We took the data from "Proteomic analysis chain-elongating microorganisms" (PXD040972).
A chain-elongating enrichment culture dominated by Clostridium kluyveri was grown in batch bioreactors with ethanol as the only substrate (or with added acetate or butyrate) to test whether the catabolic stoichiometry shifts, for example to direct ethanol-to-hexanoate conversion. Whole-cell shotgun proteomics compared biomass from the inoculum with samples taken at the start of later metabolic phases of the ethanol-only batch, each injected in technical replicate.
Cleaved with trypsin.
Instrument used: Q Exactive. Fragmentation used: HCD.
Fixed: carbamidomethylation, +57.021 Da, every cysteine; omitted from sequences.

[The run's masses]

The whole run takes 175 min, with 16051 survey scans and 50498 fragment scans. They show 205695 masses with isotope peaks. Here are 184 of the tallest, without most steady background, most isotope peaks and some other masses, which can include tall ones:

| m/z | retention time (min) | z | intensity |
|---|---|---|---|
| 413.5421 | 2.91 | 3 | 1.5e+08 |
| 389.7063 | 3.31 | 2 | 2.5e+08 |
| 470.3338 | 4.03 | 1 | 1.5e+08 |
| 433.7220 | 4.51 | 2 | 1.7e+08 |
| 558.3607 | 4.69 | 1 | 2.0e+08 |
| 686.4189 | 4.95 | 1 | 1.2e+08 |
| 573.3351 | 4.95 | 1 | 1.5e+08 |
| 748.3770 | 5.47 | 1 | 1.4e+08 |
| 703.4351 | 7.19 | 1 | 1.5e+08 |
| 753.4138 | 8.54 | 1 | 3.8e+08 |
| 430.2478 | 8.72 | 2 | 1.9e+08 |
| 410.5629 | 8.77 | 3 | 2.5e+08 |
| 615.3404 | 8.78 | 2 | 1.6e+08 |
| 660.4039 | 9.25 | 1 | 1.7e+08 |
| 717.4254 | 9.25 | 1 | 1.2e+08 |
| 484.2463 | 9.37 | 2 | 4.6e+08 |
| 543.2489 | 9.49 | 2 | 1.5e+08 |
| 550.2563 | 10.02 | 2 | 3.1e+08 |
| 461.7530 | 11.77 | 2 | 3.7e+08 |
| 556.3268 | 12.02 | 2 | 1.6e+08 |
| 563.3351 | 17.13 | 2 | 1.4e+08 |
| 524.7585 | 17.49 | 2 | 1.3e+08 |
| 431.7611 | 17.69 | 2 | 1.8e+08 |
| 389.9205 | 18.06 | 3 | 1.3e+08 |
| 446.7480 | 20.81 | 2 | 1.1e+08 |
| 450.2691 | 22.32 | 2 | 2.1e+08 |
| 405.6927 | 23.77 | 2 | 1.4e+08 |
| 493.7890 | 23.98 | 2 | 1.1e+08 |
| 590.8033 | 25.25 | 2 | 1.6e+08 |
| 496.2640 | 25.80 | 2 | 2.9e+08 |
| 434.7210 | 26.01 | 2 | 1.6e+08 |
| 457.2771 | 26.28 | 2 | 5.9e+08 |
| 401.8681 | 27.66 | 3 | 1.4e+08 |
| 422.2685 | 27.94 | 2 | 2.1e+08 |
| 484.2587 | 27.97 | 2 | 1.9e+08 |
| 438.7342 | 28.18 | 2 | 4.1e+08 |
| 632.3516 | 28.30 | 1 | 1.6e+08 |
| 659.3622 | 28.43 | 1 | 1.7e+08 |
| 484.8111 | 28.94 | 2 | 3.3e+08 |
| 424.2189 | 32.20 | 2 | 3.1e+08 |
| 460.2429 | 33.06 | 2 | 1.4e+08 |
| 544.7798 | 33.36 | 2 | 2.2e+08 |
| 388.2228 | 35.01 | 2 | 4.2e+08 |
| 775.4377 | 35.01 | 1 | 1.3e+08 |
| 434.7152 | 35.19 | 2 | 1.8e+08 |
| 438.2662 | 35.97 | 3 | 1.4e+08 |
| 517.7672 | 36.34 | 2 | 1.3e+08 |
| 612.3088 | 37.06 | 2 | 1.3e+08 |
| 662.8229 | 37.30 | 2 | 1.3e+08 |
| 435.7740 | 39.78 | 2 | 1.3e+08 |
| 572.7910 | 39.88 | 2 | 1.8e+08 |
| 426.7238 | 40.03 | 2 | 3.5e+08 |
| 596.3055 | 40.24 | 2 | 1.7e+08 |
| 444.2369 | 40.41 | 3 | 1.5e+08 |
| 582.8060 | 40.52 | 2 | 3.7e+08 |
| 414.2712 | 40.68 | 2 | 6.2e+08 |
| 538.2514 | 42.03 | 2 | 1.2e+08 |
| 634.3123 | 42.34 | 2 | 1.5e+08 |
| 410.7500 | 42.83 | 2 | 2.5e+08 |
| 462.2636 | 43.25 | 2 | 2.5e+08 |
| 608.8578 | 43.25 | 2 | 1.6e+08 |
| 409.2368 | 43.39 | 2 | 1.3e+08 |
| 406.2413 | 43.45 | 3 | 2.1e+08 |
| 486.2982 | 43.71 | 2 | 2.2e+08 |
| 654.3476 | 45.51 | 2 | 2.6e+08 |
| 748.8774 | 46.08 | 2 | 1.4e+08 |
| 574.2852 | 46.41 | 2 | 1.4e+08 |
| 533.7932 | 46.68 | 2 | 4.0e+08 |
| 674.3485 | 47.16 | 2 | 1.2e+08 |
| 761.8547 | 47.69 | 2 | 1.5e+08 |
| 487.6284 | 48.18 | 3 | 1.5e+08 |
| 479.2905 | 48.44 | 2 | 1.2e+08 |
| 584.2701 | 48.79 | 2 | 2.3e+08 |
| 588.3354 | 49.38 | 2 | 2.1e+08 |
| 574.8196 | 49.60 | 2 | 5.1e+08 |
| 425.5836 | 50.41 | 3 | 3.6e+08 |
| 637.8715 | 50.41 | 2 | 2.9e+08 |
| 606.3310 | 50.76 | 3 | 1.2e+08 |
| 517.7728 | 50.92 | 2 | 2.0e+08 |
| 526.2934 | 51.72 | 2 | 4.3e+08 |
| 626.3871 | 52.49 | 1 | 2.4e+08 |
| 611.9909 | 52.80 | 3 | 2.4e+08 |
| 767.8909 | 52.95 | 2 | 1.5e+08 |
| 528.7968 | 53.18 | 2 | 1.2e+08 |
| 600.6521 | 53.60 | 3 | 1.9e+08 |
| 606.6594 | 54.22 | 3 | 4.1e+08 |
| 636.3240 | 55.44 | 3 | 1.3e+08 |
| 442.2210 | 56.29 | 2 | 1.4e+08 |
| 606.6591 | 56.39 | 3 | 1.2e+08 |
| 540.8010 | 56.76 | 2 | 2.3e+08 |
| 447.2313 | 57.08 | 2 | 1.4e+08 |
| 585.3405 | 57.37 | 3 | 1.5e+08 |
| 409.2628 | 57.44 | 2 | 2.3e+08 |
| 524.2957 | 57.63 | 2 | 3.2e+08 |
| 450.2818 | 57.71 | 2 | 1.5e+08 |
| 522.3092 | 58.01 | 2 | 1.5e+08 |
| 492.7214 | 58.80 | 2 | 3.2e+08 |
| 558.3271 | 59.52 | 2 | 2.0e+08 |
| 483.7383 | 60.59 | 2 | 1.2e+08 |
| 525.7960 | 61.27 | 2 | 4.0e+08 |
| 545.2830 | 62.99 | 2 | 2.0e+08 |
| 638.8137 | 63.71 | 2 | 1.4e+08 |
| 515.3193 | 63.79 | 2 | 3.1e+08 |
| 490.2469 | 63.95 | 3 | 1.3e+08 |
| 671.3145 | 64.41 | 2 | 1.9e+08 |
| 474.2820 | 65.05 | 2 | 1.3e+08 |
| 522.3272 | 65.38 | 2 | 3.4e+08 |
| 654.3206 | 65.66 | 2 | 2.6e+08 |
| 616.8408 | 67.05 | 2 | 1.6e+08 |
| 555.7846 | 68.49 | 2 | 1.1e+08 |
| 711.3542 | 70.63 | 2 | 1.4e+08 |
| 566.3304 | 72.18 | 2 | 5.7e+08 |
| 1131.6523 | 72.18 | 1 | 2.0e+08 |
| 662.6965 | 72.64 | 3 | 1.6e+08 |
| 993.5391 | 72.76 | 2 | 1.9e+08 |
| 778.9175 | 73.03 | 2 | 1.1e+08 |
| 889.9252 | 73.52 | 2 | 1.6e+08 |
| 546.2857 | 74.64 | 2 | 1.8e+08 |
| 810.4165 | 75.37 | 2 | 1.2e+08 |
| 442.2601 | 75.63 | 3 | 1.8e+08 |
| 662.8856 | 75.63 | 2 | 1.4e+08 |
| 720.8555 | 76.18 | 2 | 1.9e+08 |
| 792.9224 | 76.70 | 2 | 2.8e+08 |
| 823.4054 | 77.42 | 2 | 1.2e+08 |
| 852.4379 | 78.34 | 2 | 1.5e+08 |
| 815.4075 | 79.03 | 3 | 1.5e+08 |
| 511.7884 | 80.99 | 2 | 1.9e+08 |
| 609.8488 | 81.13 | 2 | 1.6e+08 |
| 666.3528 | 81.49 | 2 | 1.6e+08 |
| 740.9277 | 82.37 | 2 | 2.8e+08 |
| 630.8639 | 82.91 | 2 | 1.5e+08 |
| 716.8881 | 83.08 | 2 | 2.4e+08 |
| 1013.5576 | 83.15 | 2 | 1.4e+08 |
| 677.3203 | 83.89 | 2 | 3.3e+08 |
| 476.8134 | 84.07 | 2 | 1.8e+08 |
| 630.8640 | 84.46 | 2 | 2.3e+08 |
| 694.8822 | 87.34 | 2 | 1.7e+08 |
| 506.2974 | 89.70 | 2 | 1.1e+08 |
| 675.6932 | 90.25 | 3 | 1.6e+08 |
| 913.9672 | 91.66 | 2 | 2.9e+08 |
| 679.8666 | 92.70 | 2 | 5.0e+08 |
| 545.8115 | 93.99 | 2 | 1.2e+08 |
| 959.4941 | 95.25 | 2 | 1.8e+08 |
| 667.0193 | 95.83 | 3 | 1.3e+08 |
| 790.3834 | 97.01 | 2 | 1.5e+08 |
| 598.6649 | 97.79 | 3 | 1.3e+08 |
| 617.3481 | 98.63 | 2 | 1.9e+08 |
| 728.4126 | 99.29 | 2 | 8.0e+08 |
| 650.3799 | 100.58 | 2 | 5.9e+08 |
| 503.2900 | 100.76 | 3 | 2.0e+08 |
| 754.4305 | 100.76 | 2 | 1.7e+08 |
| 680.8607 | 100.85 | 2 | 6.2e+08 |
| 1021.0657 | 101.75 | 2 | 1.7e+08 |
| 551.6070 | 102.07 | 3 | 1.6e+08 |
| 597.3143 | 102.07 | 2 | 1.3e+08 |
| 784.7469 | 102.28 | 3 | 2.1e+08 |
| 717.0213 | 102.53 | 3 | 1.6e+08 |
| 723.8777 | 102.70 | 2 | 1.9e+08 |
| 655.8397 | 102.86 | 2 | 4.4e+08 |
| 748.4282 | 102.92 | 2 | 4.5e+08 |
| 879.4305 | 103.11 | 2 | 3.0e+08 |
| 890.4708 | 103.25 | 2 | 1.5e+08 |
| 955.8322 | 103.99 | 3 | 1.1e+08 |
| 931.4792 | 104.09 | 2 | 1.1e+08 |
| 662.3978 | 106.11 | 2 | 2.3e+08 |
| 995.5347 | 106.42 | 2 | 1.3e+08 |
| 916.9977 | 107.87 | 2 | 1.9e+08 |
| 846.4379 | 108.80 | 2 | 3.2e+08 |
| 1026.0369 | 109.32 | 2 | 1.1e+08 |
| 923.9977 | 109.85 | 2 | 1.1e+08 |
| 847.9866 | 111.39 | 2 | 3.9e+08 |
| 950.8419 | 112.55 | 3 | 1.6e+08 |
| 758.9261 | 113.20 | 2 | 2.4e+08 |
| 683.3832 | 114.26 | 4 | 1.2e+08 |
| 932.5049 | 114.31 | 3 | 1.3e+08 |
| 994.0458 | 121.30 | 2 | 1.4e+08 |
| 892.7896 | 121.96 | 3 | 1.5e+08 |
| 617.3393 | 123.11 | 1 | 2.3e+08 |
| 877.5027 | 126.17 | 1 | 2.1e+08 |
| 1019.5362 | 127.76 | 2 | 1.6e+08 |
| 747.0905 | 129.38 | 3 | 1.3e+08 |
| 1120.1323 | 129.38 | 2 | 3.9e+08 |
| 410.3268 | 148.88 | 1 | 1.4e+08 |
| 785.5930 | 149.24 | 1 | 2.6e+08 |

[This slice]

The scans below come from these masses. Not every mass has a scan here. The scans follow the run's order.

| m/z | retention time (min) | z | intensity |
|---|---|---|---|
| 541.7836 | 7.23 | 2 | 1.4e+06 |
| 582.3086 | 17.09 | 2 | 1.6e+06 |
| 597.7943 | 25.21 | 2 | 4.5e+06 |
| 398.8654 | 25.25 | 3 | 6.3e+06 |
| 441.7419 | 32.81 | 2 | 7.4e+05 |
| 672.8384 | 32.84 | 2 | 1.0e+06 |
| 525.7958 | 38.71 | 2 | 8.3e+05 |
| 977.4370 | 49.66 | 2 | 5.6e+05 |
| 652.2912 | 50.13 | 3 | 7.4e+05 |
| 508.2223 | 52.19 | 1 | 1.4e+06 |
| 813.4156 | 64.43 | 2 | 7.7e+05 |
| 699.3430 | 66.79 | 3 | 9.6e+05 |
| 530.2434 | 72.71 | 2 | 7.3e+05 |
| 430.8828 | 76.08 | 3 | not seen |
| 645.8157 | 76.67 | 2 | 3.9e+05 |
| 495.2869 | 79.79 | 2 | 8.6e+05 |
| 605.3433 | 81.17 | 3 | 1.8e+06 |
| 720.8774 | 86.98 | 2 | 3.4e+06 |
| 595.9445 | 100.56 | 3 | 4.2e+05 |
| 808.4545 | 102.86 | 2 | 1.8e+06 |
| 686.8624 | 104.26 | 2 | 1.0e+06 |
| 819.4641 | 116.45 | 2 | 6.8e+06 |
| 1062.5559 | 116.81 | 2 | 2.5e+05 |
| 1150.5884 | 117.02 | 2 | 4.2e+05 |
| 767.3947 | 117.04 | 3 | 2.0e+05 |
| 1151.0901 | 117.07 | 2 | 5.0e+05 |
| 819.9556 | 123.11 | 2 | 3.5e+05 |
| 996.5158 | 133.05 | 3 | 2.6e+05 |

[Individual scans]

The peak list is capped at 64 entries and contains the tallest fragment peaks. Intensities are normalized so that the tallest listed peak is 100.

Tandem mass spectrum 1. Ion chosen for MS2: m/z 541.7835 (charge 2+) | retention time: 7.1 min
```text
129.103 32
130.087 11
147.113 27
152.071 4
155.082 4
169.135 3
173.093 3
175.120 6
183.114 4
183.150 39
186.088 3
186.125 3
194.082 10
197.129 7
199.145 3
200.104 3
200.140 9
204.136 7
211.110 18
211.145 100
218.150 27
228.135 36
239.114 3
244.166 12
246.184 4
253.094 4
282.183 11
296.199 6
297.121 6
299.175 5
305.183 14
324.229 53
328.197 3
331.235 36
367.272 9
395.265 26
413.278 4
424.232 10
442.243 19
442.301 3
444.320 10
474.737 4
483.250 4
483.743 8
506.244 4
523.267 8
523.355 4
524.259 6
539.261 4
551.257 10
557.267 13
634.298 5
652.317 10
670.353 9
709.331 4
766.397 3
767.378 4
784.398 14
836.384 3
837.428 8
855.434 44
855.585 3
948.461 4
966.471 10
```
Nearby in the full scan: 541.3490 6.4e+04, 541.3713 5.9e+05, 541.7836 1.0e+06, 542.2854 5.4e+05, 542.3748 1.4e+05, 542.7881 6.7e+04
Matched peaks: 129.103 -> y1-H2O | 130.087 -> y1-NH3 | 147.113 -> y1 | 186.125 -> y2-H2O | 200.140 -> a2 | 204.136 -> y2 | 211.110 -> b2-NH3 | 228.135 -> b2 | 299.175 -> b3 | 305.183 -> y3 | 424.232 -> y4-H2O | 442.243 -> y4 | 483.250 -> y9-H2O++ | 539.261 -> y5-H2O | 557.267 -> y5 | 670.353 -> y6 | 784.398 -> y7 | 837.428 -> y8-H2O | 855.434 -> y8 | 966.471 -> y9-NH3
Call: VQANLDHTGK
Reliability: 0.99
Next best: none in contention

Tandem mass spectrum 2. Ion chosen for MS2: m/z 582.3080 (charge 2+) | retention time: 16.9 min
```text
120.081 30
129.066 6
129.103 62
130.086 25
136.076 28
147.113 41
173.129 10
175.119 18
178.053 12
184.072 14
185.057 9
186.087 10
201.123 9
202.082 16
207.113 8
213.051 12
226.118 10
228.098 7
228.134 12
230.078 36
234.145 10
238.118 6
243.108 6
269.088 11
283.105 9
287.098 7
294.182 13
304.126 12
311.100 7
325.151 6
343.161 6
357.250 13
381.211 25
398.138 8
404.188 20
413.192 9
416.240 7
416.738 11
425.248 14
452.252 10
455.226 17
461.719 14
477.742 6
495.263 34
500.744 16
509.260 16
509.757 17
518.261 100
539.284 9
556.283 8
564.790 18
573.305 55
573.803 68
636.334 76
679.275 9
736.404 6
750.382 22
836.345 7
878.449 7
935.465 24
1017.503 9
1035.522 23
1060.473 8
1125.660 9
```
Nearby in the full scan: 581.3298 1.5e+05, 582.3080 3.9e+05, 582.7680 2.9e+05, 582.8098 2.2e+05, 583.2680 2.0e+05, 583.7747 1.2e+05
Matched peaks: -
Call: none found

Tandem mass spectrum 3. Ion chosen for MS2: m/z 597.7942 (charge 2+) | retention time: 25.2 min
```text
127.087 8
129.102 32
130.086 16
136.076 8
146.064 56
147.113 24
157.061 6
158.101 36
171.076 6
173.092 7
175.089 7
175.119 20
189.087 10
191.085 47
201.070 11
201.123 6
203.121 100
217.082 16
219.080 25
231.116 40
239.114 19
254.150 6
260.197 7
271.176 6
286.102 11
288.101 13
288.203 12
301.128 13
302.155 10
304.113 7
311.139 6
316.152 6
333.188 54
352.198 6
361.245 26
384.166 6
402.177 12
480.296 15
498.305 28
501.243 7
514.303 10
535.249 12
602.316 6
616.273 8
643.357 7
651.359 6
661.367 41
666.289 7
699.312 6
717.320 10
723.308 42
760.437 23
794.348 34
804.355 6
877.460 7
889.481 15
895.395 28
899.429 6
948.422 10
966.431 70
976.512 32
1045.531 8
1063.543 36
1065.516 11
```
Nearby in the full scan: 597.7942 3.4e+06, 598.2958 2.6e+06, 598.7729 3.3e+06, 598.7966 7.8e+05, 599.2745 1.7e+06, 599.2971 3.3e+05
Matched peaks: 129.102 -> y1-H2O | 130.086 -> y1-NH3 | 136.076 -> imm. Y | 147.113 -> y1 | 191.085 -> a2 | 201.070 -> b2-H2O | 219.080 -> b2 | 260.197 -> y2 | 286.102 -> internal SSE-H2O | 288.101 -> b3-H2O | 304.113 -> internal SSE | 316.152 -> internal SEV | 352.198 -> internal HTL | 361.245 -> y3 | 384.166 -> internal YHT-H2O | 402.177 -> internal YHT | 480.296 -> y4-H2O | 498.305 -> y4 | 501.243 -> internal VYHT | 643.357 -> y5-H2O | 661.367 -> y5 | 760.437 -> y6 | 889.481 -> y7 | 976.512 -> y8 | 1045.531 -> y9-H2O | 1063.543 -> y9
Call: MSSEVYHTLK
Reliability: 0.99
Next best: none in contention

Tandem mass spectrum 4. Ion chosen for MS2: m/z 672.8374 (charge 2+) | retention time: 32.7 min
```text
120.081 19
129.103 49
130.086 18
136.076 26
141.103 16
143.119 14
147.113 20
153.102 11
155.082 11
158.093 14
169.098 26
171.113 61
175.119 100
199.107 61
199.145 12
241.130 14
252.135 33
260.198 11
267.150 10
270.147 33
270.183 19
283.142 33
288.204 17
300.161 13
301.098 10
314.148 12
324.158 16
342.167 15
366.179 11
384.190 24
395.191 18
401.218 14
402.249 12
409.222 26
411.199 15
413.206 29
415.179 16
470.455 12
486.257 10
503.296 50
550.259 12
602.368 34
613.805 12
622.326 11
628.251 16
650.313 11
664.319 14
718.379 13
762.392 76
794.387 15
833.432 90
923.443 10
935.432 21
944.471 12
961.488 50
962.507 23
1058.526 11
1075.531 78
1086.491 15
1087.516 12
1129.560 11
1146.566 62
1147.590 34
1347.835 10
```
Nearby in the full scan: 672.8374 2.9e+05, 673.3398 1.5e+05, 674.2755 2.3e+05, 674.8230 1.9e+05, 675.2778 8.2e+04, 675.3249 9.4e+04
Matched peaks: 141.103 -> internal PA-CO | 158.093 -> y1-NH3 | 169.098 -> internal PA | 171.113 -> a2 | 175.119 -> y1 | 199.107 -> b2 | 252.135 -> b3-H2O | 270.147 -> b3 | 283.142 -> internal PAN | 288.204 -> y2 | 314.148 -> internal ANQ | 366.179 -> b4-H2O | 384.190 -> b4 | 402.249 -> y3 | 411.199 -> internal PANQ | 503.296 -> y4 | 602.368 -> y5 | 613.805 -> y11-NH3++ | 622.326 -> y11++ | 664.319 -> precursor-NH3++ | 762.392 -> y6 | 833.432 -> y7 | 944.471 -> y8-NH3 | 961.488 -> y8 | 1075.531 -> y9 | 1129.560 -> y10-NH3 | 1146.566 -> y10
Call: TPANQACVTNLR
Reliability: 0.99
Next best: none in contention

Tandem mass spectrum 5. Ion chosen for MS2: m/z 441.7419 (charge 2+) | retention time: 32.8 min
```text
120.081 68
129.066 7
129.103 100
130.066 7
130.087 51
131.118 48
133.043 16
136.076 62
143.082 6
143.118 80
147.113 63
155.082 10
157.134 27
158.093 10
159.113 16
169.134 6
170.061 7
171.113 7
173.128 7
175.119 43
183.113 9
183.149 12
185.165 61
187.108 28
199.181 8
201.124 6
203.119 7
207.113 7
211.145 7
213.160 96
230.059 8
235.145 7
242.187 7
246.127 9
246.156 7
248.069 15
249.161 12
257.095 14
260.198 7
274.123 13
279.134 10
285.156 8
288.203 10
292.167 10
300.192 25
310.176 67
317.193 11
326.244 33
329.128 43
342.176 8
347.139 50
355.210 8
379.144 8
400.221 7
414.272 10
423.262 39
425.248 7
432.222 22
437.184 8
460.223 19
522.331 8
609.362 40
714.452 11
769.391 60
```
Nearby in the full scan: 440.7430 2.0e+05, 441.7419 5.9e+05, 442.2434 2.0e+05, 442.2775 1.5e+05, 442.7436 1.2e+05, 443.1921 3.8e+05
Matched peaks: 129.103 -> y1-H2O | 130.087 -> y1-NH3 | 133.043 -> imm. C(cam) | 136.076 -> imm. Y | 147.113 -> y1 | 246.127 -> a2 | 274.123 -> b2 | 292.167 -> y2-H2O | 300.192 -> internal SVL | 310.176 -> y2 | 329.128 -> internal CSV-H2O | 347.139 -> internal CSV | 423.262 -> y3 | 460.223 -> b4 | 522.331 -> y4 | 609.362 -> y5 | 769.391 -> y6
Call: ICSVLYK
Reliability: 0.99
Next best: none in contention

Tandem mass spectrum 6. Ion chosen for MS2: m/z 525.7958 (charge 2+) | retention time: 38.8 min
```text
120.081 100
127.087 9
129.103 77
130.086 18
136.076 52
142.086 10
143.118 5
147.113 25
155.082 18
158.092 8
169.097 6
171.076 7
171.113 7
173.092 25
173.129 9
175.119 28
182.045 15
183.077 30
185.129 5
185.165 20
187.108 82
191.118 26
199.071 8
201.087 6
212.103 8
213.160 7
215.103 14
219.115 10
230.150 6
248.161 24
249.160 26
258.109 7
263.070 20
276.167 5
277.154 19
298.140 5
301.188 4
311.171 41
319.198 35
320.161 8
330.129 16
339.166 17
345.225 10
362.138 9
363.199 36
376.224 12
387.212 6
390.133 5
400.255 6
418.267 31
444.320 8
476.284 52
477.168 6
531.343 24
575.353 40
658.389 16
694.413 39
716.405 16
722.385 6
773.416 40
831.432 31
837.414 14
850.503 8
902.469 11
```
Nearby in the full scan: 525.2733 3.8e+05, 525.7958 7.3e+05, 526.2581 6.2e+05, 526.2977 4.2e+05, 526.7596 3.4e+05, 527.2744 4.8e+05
Matched peaks: 129.103 -> y1-H2O | 130.086 -> y1-NH3 | 136.076 -> imm. Y | 147.113 -> y1 | 173.092 -> a2 | 183.077 -> b2-H2O | 201.087 -> b2 | 230.150 -> y2-H2O | 248.161 -> y2 | 258.109 -> b3 | 301.188 -> y3-H2O | 319.198 -> y3 | 320.161 -> internal GVY | 339.166 -> b4-H2O | 376.224 -> internal VYI | 400.255 -> y4-H2O | 418.267 -> y4 | 694.413 -> y6 | 850.503 -> y8
Call: EAGVYIVATK
Reliability: 0.99
Next best: none in contention

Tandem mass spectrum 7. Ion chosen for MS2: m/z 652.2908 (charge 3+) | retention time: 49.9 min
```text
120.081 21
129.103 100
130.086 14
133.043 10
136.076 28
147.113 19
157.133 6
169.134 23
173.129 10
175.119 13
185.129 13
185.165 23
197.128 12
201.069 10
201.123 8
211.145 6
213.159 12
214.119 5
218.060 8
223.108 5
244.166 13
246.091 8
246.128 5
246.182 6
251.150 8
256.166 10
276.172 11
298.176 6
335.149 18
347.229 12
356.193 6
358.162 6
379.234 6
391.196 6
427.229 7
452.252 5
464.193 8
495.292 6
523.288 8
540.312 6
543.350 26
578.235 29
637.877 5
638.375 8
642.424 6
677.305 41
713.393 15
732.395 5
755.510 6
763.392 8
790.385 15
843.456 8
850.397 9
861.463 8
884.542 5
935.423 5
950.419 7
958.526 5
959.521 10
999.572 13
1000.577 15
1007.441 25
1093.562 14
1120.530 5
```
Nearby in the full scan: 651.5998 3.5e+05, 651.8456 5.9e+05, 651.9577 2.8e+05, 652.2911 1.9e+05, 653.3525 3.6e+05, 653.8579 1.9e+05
Matched peaks: 133.043 -> imm. C(cam) | 175.119 -> y1 | 246.091 -> b2 | 335.149 -> y2 | 464.193 -> y3 | 578.235 -> y4 | 677.305 -> y5 | 790.385 -> y6 | 950.419 -> y7 | 1007.441 -> y8 | 1120.530 -> y9
Call: MNN(+0.98)GKNSSIGCIVNECR selected as M+1
Reliability: 0.70
Next best: MNNGKN(+0.98)SSIGCIVNECR selected as M+1 (confidence 0.15); none of these (confidence 0.15)

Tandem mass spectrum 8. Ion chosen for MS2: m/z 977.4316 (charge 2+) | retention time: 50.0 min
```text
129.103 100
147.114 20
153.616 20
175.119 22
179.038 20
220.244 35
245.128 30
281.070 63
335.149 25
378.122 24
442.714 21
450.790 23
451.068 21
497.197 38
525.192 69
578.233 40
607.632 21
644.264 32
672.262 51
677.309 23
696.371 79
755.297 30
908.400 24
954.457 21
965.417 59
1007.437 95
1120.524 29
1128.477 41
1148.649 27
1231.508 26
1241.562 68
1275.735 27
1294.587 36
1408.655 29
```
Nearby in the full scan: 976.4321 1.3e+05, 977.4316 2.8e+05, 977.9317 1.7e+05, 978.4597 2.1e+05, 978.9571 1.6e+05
Matched peaks: 175.119 -> y1 | 335.149 -> y2 | 578.233 -> y4 | 677.309 -> y5 | 1007.437 -> y8 | 1120.524 -> y9 | 1294.587 -> y11
Call: MNN(+0.98)GKNSSIGCIVNECR
Reliability: 0.50
Next best: MNNGKN(+0.98)SSIGCIVNECR (confidence 0.20); MN(+0.98)NGKNSSIGCIVNECR (confidence 0.15)

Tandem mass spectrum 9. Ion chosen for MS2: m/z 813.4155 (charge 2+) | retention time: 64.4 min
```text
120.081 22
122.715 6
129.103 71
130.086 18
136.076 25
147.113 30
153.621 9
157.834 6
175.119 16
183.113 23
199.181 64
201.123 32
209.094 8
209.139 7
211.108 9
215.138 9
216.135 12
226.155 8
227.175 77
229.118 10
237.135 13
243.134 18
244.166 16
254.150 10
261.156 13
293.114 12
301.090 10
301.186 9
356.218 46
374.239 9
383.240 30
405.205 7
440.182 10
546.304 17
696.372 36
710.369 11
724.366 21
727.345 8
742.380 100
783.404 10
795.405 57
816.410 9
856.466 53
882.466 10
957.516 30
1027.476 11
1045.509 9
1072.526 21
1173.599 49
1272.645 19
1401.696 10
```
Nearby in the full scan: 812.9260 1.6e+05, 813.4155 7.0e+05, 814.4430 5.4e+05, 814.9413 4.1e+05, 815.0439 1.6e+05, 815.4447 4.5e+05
Matched peaks: -
Call: none found

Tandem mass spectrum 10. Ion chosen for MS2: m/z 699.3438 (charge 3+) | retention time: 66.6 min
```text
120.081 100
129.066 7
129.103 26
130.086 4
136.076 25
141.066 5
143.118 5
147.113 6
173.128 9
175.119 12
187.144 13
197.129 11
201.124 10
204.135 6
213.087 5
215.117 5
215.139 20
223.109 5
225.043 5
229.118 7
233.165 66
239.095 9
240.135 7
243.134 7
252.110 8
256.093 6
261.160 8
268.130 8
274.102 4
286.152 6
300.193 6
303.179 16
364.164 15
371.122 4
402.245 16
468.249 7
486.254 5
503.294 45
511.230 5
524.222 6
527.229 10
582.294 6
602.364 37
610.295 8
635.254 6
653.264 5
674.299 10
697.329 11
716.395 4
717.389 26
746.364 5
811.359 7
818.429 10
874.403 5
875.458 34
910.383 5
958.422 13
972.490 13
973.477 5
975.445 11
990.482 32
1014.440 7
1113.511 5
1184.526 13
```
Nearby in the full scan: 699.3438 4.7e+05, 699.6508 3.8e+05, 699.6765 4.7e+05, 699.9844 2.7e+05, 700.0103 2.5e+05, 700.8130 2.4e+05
Matched peaks: 129.066 -> internal AG | 136.076 -> imm. Y | 173.128 -> internal VT-CO | 175.119 -> y1 | 201.124 -> internal VT | 215.117 -> y2-NH3 | 215.139 -> a2 | 229.118 -> internal LD | 243.134 -> b2 | 256.093 -> internal DGT-H2O | 274.102 -> internal DGT | 286.152 -> y3-NH3 | 300.193 -> internal VTV | 303.179 -> y3 | 402.245 -> y4 | 468.249 -> b4-H2O | 486.254 -> b4 | 503.294 -> y5 | 582.294 -> b5-H2O | 602.364 -> y6 | 717.389 -> y7 | 818.429 -> y8 | 874.403 -> b7-H2O | 875.458 -> y9 | 972.490 -> y10-H2O | 975.445 -> b8-H2O | 990.482 -> y10
Call: EIKDNYETLDGTDVTVAGR
Reliability: 0.99
Next best: none in contention

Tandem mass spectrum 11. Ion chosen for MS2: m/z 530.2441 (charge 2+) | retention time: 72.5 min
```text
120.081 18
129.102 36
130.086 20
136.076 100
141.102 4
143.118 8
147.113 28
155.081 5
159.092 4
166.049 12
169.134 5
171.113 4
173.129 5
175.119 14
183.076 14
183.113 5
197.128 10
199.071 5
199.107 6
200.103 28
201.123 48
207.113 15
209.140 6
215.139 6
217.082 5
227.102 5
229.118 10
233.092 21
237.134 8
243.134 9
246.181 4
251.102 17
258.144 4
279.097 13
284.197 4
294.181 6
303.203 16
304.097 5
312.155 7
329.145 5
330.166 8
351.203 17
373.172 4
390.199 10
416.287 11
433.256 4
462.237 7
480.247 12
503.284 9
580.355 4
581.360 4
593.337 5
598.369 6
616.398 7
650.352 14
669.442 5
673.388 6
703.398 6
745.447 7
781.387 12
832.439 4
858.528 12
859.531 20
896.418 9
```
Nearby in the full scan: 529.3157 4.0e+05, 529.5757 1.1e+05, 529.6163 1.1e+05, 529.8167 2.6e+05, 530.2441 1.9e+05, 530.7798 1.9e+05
Matched peaks: 120.081 -> imm. F | 129.102 -> y1-H2O | 130.086 -> y1-NH3 | 136.076 -> imm. Y | 147.113 -> y1 | 251.102 -> a2 | 279.097 -> b2 | 294.181 -> y2 | 304.097 -> internal DMG | 351.203 -> y3 | 462.237 -> y4-H2O | 480.247 -> y4 | 650.352 -> y6 | 781.387 -> y7 | 896.418 -> y8
Call: YDMGIEGFK
Reliability: 0.99
Next best: none in contention

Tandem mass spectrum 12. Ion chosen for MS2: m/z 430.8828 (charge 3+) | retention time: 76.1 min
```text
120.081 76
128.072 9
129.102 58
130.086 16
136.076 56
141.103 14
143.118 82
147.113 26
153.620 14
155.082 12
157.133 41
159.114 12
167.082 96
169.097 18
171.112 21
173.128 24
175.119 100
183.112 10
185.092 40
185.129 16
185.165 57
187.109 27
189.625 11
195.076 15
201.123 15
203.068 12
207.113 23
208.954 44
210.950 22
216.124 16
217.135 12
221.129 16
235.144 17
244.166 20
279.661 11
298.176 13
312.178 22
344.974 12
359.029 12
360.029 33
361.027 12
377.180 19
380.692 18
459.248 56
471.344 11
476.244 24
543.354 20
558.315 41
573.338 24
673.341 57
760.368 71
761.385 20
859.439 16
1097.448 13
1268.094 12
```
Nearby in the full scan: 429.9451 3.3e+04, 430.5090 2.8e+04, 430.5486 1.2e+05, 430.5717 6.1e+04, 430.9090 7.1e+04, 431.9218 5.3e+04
Matched peaks: 120.081 -> imm. F | 175.119 -> y1 | 279.661 -> y4++ | 312.178 -> y2 | 380.692 -> y6++ | 459.248 -> y3 | 558.315 -> y4 | 673.341 -> y5 | 760.368 -> y6 | 859.439 -> y7
Call: EMGLVSDVFHR selected as M+1
Reliability: 0.99
Next best: none in contention

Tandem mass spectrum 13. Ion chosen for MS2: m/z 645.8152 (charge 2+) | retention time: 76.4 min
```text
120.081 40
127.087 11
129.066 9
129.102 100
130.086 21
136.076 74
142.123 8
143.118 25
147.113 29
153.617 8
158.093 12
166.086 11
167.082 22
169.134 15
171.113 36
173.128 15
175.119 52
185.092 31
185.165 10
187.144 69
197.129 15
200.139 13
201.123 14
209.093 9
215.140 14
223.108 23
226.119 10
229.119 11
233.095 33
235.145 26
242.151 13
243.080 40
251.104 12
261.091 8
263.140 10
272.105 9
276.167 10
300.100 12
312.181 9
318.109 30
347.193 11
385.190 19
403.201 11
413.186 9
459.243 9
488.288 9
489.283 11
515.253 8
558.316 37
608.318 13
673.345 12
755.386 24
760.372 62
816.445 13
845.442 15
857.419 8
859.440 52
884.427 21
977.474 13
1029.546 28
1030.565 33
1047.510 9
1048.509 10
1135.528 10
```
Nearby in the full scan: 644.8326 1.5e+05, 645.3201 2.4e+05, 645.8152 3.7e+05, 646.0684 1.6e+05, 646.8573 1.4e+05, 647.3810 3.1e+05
Matched peaks: 120.081 -> imm. F | 158.093 -> y1-NH3 | 175.119 -> y1 | 233.095 -> a2 | 243.080 -> b2-H2O | 261.091 -> b2 | 300.100 -> b3-H2O | 312.181 -> y2 | 318.109 -> b3 | 413.186 -> b4-H2O | 459.243 -> y3 | 558.316 -> y4 | 673.345 -> y5 | 760.372 -> y6 | 859.440 -> y7 | 1029.546 -> y9
Call: EMGLVSDVFHR selected as M+1
Reliability: 0.90
Next best: none in contention

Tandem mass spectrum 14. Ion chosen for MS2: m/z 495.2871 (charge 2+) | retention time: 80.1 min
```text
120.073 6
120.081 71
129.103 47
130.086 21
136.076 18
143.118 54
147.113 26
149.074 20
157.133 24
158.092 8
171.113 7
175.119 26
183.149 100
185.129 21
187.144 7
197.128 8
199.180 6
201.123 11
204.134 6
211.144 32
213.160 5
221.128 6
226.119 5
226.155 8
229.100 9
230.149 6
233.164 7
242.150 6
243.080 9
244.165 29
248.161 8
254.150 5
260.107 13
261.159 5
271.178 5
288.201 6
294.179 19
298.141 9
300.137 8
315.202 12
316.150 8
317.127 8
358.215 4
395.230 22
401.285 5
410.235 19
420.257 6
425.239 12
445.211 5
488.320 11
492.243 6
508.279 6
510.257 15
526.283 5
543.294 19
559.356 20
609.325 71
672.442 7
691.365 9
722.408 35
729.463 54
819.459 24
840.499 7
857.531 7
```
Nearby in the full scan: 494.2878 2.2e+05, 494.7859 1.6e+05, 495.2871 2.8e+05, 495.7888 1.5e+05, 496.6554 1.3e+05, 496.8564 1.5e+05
Matched peaks: 120.081 -> imm. F | 129.103 -> y1-H2O | 130.086 -> y1-NH3 | 143.118 -> a2 | 147.113 -> y1 | 171.113 -> b2 | 294.179 -> y2 | 298.141 -> internal VDT-H2O | 316.150 -> internal VDT | 395.230 -> y3 | 410.235 -> y7++ | 425.239 -> internal PIVD | 492.243 -> y4-H2O | 510.257 -> y4 | 609.325 -> y5 | 722.408 -> y6 | 819.459 -> y7
Call: GLPIVDTFK
Reliability: 0.99
Next best: none in contention

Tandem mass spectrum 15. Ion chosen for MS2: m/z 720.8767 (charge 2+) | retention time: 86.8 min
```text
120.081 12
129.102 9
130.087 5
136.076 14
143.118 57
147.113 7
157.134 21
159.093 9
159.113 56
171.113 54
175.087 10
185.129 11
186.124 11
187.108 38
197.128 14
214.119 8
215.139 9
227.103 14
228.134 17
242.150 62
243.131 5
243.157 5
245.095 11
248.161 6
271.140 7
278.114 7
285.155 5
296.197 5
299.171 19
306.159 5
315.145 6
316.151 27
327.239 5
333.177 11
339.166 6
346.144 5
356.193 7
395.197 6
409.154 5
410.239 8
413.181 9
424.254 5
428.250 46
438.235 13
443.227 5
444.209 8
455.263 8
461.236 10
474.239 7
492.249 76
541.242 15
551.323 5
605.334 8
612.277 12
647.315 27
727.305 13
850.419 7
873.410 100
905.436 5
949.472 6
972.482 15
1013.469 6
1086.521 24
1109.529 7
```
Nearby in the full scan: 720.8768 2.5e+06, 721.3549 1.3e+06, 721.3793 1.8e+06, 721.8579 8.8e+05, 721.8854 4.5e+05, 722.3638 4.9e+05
Matched peaks: 129.102 -> y1-H2O | 130.087 -> y1-NH3 | 143.118 -> a2 | 147.113 -> y1 | 157.134 -> internal IA-CO | 159.093 -> imm. W | 171.113 -> b2 | 185.129 -> internal IA | 186.124 -> internal NV-CO | 197.128 -> internal VP | 214.119 -> internal NV | 227.103 -> internal PE | 228.134 -> internal IN | 242.150 -> b3 | 299.171 -> internal AIN | 315.145 -> internal WQ | 316.151 -> y3-NH3 | 333.177 -> y3 | 413.181 -> internal PEW | 424.254 -> internal INVP | 443.227 -> y4-H2O | 444.209 -> y4-NH3 | 461.236 -> y4 | 541.242 -> internal PEWQ | 551.323 -> b6-NH3 | 612.277 -> internal PEWQA | 647.315 -> y5 | 727.305 -> internal PEWQAD | 873.410 -> y7 | 972.482 -> y8 | 1086.521 -> y9
Call: GIAINVPEWQADK
Reliability: 0.99
Next best: none in contention

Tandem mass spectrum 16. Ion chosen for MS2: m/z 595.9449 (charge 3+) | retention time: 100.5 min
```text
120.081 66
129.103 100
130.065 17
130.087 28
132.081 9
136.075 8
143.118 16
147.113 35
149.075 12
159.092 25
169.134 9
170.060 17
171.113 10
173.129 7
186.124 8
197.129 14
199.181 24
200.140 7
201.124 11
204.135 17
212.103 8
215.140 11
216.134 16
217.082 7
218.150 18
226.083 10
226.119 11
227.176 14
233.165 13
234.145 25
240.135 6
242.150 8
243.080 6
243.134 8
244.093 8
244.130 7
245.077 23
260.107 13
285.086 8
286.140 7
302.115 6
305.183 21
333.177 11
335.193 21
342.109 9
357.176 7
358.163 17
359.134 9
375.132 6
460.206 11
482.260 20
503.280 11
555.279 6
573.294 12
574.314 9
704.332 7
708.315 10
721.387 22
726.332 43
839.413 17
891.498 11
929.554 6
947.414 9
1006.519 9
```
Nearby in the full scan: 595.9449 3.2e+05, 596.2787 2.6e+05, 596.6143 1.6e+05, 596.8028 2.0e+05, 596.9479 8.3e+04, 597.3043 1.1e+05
Matched peaks: 120.081 -> imm. F | 129.103 -> y1-H2O | 130.087 -> y1-NH3 | 147.113 -> y1 | 159.092 -> y3-H2O++ | 216.134 -> b2 | 234.145 -> y2 | 335.193 -> y3 | 357.176 -> internal NEI | 358.163 -> internal DEI | 375.132 -> internal MNE | 460.206 -> b4 | 482.260 -> y4 | 555.279 -> b5-H2O | 573.294 -> b5 | 704.332 -> b6 | 708.315 -> y6-H2O | 726.332 -> y6 | 839.413 -> y7 | 947.414 -> b8
Call: SKDEIMNEIEDFTSK
Reliability: 0.99
Next best: none in contention

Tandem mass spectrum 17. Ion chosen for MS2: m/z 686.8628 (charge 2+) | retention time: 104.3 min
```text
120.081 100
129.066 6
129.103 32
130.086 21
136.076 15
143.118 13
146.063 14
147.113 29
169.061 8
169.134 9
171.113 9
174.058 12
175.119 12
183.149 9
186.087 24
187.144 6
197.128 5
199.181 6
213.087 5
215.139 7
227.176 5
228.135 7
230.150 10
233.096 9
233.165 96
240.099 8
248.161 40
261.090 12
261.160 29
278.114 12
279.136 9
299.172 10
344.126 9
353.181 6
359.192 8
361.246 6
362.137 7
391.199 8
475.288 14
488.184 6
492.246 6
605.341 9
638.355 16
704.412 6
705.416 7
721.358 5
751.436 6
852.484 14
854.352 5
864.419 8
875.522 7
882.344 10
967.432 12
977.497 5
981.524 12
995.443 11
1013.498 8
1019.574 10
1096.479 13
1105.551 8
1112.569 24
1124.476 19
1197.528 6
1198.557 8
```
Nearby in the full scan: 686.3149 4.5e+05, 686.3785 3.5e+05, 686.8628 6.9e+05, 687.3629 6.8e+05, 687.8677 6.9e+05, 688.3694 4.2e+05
Matched peaks: 120.081 -> imm. F | 129.103 -> y1-H2O | 130.086 -> y1-NH3 | 136.076 -> imm. Y | 147.113 -> y1 | 187.144 -> internal TL-CO | 197.128 -> internal TL-H2O | 215.139 -> internal TL | 228.135 -> internal NI | 230.150 -> y2-H2O | 233.096 -> internal ME-CO | 233.165 -> a2 | 248.161 -> y2 | 261.090 -> internal ME | 261.160 -> b2 | 278.114 -> internal YN | 344.126 -> internal MET-H2O | 361.246 -> y3 | 362.137 -> internal MET | 391.199 -> internal LYN | 475.288 -> y4 | 492.246 -> internal TLYN | 638.355 -> y5 | 751.436 -> y6 | 852.484 -> y7 | 981.524 -> y8 | 1112.569 -> y9
Call: FIMETLYNITK
Reliability: 0.99
Next best: none in contention

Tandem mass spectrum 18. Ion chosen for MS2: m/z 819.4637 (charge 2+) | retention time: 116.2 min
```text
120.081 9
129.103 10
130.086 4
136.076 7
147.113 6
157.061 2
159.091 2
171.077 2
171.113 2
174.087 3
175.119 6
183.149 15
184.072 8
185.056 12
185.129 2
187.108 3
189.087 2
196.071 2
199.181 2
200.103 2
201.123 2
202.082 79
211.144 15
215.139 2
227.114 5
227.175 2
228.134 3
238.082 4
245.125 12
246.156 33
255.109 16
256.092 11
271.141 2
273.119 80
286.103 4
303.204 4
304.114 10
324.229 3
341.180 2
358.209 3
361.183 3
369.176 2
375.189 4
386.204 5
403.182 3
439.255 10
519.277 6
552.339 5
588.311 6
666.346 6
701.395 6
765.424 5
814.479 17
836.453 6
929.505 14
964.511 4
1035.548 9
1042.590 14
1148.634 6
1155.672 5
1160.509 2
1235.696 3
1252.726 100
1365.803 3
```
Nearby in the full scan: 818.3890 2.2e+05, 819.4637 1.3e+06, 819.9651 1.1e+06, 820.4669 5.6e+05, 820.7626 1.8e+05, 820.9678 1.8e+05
Matched peaks: 174.087 -> a2 | 175.119 -> y1 | 183.149 -> internal IP-CO | 184.072 -> b2-H2O | 185.056 -> b2-NH3 | 185.129 -> internal AI | 199.181 -> internal LI-CO | 202.082 -> b2 | 211.144 -> internal IP | 227.175 -> internal LI | 228.134 -> internal IN | 245.125 -> a3 | 246.156 -> y2 | 255.109 -> b3-H2O | 256.092 -> b3-NH3 | 273.119 -> b3 | 324.229 -> internal IPL | 358.209 -> a4 | 361.183 -> y3 | 369.176 -> b4-NH3 | 386.204 -> b4 | 439.255 -> internal PLID | 552.339 -> internal PLIDL | 588.311 -> y5 | 701.395 -> y6 | 814.479 -> y7 | 929.505 -> y8 | 1042.590 -> y9 | 1155.672 -> y10 | 1235.696 -> y11-NH3 | 1252.726 -> y11 | 1365.803 -> y12
Call: NSAIPLIDLINIDAR
Reliability: 0.99
Next best: none in contention

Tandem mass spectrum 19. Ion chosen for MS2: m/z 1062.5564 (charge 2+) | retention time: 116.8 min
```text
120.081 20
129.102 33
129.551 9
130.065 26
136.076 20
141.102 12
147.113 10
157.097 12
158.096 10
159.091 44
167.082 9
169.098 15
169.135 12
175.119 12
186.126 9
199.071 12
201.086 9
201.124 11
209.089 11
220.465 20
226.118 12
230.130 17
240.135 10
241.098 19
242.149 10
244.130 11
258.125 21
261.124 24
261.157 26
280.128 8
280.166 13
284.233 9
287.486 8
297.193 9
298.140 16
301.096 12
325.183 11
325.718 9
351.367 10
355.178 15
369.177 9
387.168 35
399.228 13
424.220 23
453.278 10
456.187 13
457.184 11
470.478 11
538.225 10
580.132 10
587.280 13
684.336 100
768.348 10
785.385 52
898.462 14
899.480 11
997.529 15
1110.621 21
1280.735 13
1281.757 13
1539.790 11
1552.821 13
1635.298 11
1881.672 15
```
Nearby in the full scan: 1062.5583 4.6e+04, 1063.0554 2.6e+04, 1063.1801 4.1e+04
Matched peaks: 129.102 -> y1-H2O | 136.076 -> imm. Y | 147.113 -> y1 | 157.097 -> internal VG | 159.091 -> imm. W | 201.086 -> internal AE | 230.130 -> a2 | 244.130 -> y2-NH3 | 258.125 -> b2 | 261.124 -> internal PY | 261.157 -> y2 | 387.168 -> b3 | 424.220 -> y3 | 456.187 -> b4-H2O | 587.280 -> y4 | 684.336 -> y5 | 768.348 -> y6-NH3 | 785.385 -> y6 | 898.462 -> y7 | 997.529 -> y8 | 1110.621 -> y9 | 1280.735 -> y11
Call: WAESVGVDGLLVITPYYNK
Reliability: 0.99
Next best: none in contention

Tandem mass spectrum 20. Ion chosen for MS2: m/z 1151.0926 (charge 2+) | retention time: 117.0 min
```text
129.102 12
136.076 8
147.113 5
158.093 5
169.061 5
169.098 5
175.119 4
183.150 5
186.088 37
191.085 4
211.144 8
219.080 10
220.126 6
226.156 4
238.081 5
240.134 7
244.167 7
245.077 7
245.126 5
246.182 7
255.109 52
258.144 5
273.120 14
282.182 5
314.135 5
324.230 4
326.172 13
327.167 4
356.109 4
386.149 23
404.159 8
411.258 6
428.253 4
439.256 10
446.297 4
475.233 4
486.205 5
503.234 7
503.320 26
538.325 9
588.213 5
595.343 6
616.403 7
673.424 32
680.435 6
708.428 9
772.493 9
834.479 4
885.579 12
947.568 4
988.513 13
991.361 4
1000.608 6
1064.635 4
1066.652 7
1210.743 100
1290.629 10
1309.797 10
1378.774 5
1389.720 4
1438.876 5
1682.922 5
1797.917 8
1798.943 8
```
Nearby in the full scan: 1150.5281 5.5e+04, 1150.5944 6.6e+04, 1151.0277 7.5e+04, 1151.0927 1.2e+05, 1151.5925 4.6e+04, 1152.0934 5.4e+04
Matched peaks: 129.102 -> y1-H2O | 147.113 -> y1 | 158.093 -> a2 | 169.061 -> b2-NH3 | 183.150 -> internal PL-CO | 186.088 -> b2 | 191.085 -> internal SM-CO | 211.144 -> internal PL | 219.080 -> internal SM | 240.134 -> internal IGS-H2O | 245.077 -> internal DE | 245.126 -> a3 | 246.182 -> y2 | 255.109 -> b3-H2O | 258.144 -> internal IGS | 273.120 -> b3 | 326.172 -> internal EVP | 386.149 -> b4-H2O | 404.159 -> b4 | 439.256 -> internal EVPL | 446.297 -> y4 | 475.233 -> a5 | 486.205 -> b5-NH3 | 503.234 -> b5 | 503.320 -> y5 | 538.325 -> internal PLDIV | 595.343 -> internal PLDIVG | 616.403 -> y6 | 673.424 -> y7 | 772.493 -> y8 | 885.579 -> y9 | 991.361 -> b9 | 1000.608 -> y10 | 1210.743 -> y12 | 1682.922 -> y16
Call: NASMVDEDEVPLDIVGIGSIVK selected as M+1
Reliability: 0.99
Next best: none in contention

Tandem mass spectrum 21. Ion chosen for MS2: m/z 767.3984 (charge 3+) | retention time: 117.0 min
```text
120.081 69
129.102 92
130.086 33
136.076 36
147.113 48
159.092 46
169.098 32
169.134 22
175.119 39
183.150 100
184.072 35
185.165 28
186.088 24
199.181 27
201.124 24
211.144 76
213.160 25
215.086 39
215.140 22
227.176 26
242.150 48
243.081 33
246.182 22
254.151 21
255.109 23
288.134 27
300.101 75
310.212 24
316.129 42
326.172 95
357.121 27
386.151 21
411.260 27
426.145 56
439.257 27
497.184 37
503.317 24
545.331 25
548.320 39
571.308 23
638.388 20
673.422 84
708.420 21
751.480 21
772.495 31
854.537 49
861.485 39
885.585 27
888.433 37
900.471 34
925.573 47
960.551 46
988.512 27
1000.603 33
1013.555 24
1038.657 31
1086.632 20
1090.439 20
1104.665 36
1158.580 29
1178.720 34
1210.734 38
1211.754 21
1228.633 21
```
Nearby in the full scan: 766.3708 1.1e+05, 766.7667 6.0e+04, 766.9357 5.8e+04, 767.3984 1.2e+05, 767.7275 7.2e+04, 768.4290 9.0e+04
Matched peaks: 129.102 -> y1-H2O | 130.086 -> y1-NH3 | 147.113 -> y1 | 186.088 -> b2 | 215.140 -> y4-NH3++ | 246.182 -> y2 | 255.109 -> b3-H2O | 386.151 -> b4-H2O | 503.317 -> y5 | 673.422 -> y7 | 772.495 -> y8 | 885.585 -> y9 | 1000.603 -> y10 | 1090.439 -> b10 | 1210.734 -> y12
Call: NASMVDEDEVPLDIVGIGSIVK
Reliability: 0.90
Next best: none in contention

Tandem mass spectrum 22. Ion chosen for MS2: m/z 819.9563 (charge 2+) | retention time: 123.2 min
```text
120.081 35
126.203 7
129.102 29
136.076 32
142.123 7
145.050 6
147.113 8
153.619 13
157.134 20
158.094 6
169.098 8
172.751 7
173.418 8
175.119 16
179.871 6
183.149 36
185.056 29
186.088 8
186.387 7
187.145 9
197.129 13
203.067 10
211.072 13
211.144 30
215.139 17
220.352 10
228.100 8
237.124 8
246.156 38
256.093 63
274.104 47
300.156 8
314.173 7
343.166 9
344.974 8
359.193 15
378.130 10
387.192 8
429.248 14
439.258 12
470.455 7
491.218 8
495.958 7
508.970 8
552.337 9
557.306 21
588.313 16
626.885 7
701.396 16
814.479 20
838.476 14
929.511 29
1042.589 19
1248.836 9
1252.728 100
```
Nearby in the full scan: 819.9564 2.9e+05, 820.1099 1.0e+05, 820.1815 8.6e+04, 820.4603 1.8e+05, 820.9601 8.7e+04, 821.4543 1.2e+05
Against scan 18, the neutral mass is about 0.99 Da heavier. Shared peaks include scan 18's y1, y2, y5, y6, y7, y8, y9 and y11. Moved by the same mass: scan 18's b2 to 203.067, b3 to 274.104, b4 to 387.192.
Matched peaks: 158.094 -> y1-NH3 | 175.119 -> y1 | 183.149 -> internal IP-CO | 185.056 -> b2-H2O | 203.067 -> b2 | 211.144 -> internal IP | 246.156 -> y2 | 256.093 -> b3-H2O | 274.104 -> b3 | 300.156 -> internal IDA | 359.193 -> a4 | 387.192 -> b4 | 439.258 -> internal PLID | 552.337 -> internal PLIDL | 588.313 -> y5 | 701.396 -> y6 | 814.479 -> y7 | 929.511 -> y8 | 1042.589 -> y9 | 1252.728 -> y11
Call: N(+0.98)SAIPLIDLINIDAR
Reliability: 0.98
Next best: none in contention

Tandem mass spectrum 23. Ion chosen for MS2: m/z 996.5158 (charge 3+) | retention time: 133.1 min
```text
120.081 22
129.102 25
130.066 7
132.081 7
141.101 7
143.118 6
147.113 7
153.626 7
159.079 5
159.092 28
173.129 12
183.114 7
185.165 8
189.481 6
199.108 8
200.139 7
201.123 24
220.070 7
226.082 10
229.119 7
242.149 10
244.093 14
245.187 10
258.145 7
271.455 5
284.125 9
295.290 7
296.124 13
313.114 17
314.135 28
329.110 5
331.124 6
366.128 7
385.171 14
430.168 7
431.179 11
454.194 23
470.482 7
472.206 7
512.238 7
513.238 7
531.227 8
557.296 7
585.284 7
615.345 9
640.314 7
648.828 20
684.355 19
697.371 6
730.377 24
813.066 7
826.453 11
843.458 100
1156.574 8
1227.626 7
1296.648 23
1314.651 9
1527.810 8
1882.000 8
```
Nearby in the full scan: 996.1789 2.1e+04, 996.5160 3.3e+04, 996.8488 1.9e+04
Matched peaks: 159.092 -> imm. W | 183.114 -> b2-NH3 | 200.139 -> b2 | 245.187 -> y2 | 296.124 -> internal PTD-H2O | 313.114 -> internal NES-H2O | 314.135 -> internal PTD | 331.124 -> internal NES | 385.171 -> internal PTDA | 431.179 -> internal DSVE | 472.206 -> internal PTDAS | 557.296 -> y5-H2O | 585.284 -> internal PTDASI | 615.345 -> b6 | 648.828 -> b13-H2O++ | 730.377 -> b7 | 843.458 -> b8 | 1156.574 -> b11 | 1227.626 -> b12 | 1296.648 -> b13-H2O | 1314.651 -> b13
Call: KASNTIDIPTDASIVGIVDSVEWNESLI selected as M+1
Reliability: 0.90
Next best: none in contention

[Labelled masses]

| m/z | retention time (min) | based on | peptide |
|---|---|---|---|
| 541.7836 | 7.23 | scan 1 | VQANLDHTGK |
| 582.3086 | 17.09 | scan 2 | unknown |
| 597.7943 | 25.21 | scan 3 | MSSEVYHTLK |
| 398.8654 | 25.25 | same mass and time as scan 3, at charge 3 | MSSEVYHTLK |
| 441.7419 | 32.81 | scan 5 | ICSVLYK |
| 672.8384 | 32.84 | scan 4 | TPANQACVTNLR |
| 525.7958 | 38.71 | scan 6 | EAGVYIVATK |
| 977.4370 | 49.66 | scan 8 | MNN(+0.98)GKNSSIGCIVNECR (uncertain) |
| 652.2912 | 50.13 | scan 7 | MNN(+0.98)GKNSSIGCIVNECR selected as M+1 (uncertain) |
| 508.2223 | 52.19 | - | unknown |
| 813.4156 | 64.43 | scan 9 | unknown |
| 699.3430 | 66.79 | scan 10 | EIKDNYETLDGTDVTVAGR |
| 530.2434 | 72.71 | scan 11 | YDMGIEGFK |
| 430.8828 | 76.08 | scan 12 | EMGLVSDVFHR selected as M+1 |
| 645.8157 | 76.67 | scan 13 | EMGLVSDVFHR selected as M+1 |
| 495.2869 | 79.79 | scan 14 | GLPIVDTFK |
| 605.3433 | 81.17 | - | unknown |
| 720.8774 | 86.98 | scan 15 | GIAINVPEWQADK |
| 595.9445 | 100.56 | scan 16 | SKDEIMNEIEDFTSK |
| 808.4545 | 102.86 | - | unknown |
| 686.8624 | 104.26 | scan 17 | FIMETLYNITK |
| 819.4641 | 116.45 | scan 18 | NSAIPLIDLINIDAR |
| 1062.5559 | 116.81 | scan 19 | WAESVGVDGLLVITPYYNK |
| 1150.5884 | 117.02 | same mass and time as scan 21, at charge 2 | NASMVDEDEVPLDIVGIGSIVK |
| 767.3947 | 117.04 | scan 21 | NASMVDEDEVPLDIVGIGSIVK |
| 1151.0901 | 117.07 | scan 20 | NASMVDEDEVPLDIVGIGSIVK selected as M+1 |
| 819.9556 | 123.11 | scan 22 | N(+0.98)SAIPLIDLINIDAR |
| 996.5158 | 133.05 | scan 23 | KASNTIDIPTDASIVGIVDSVEWNESLI selected as M+1 |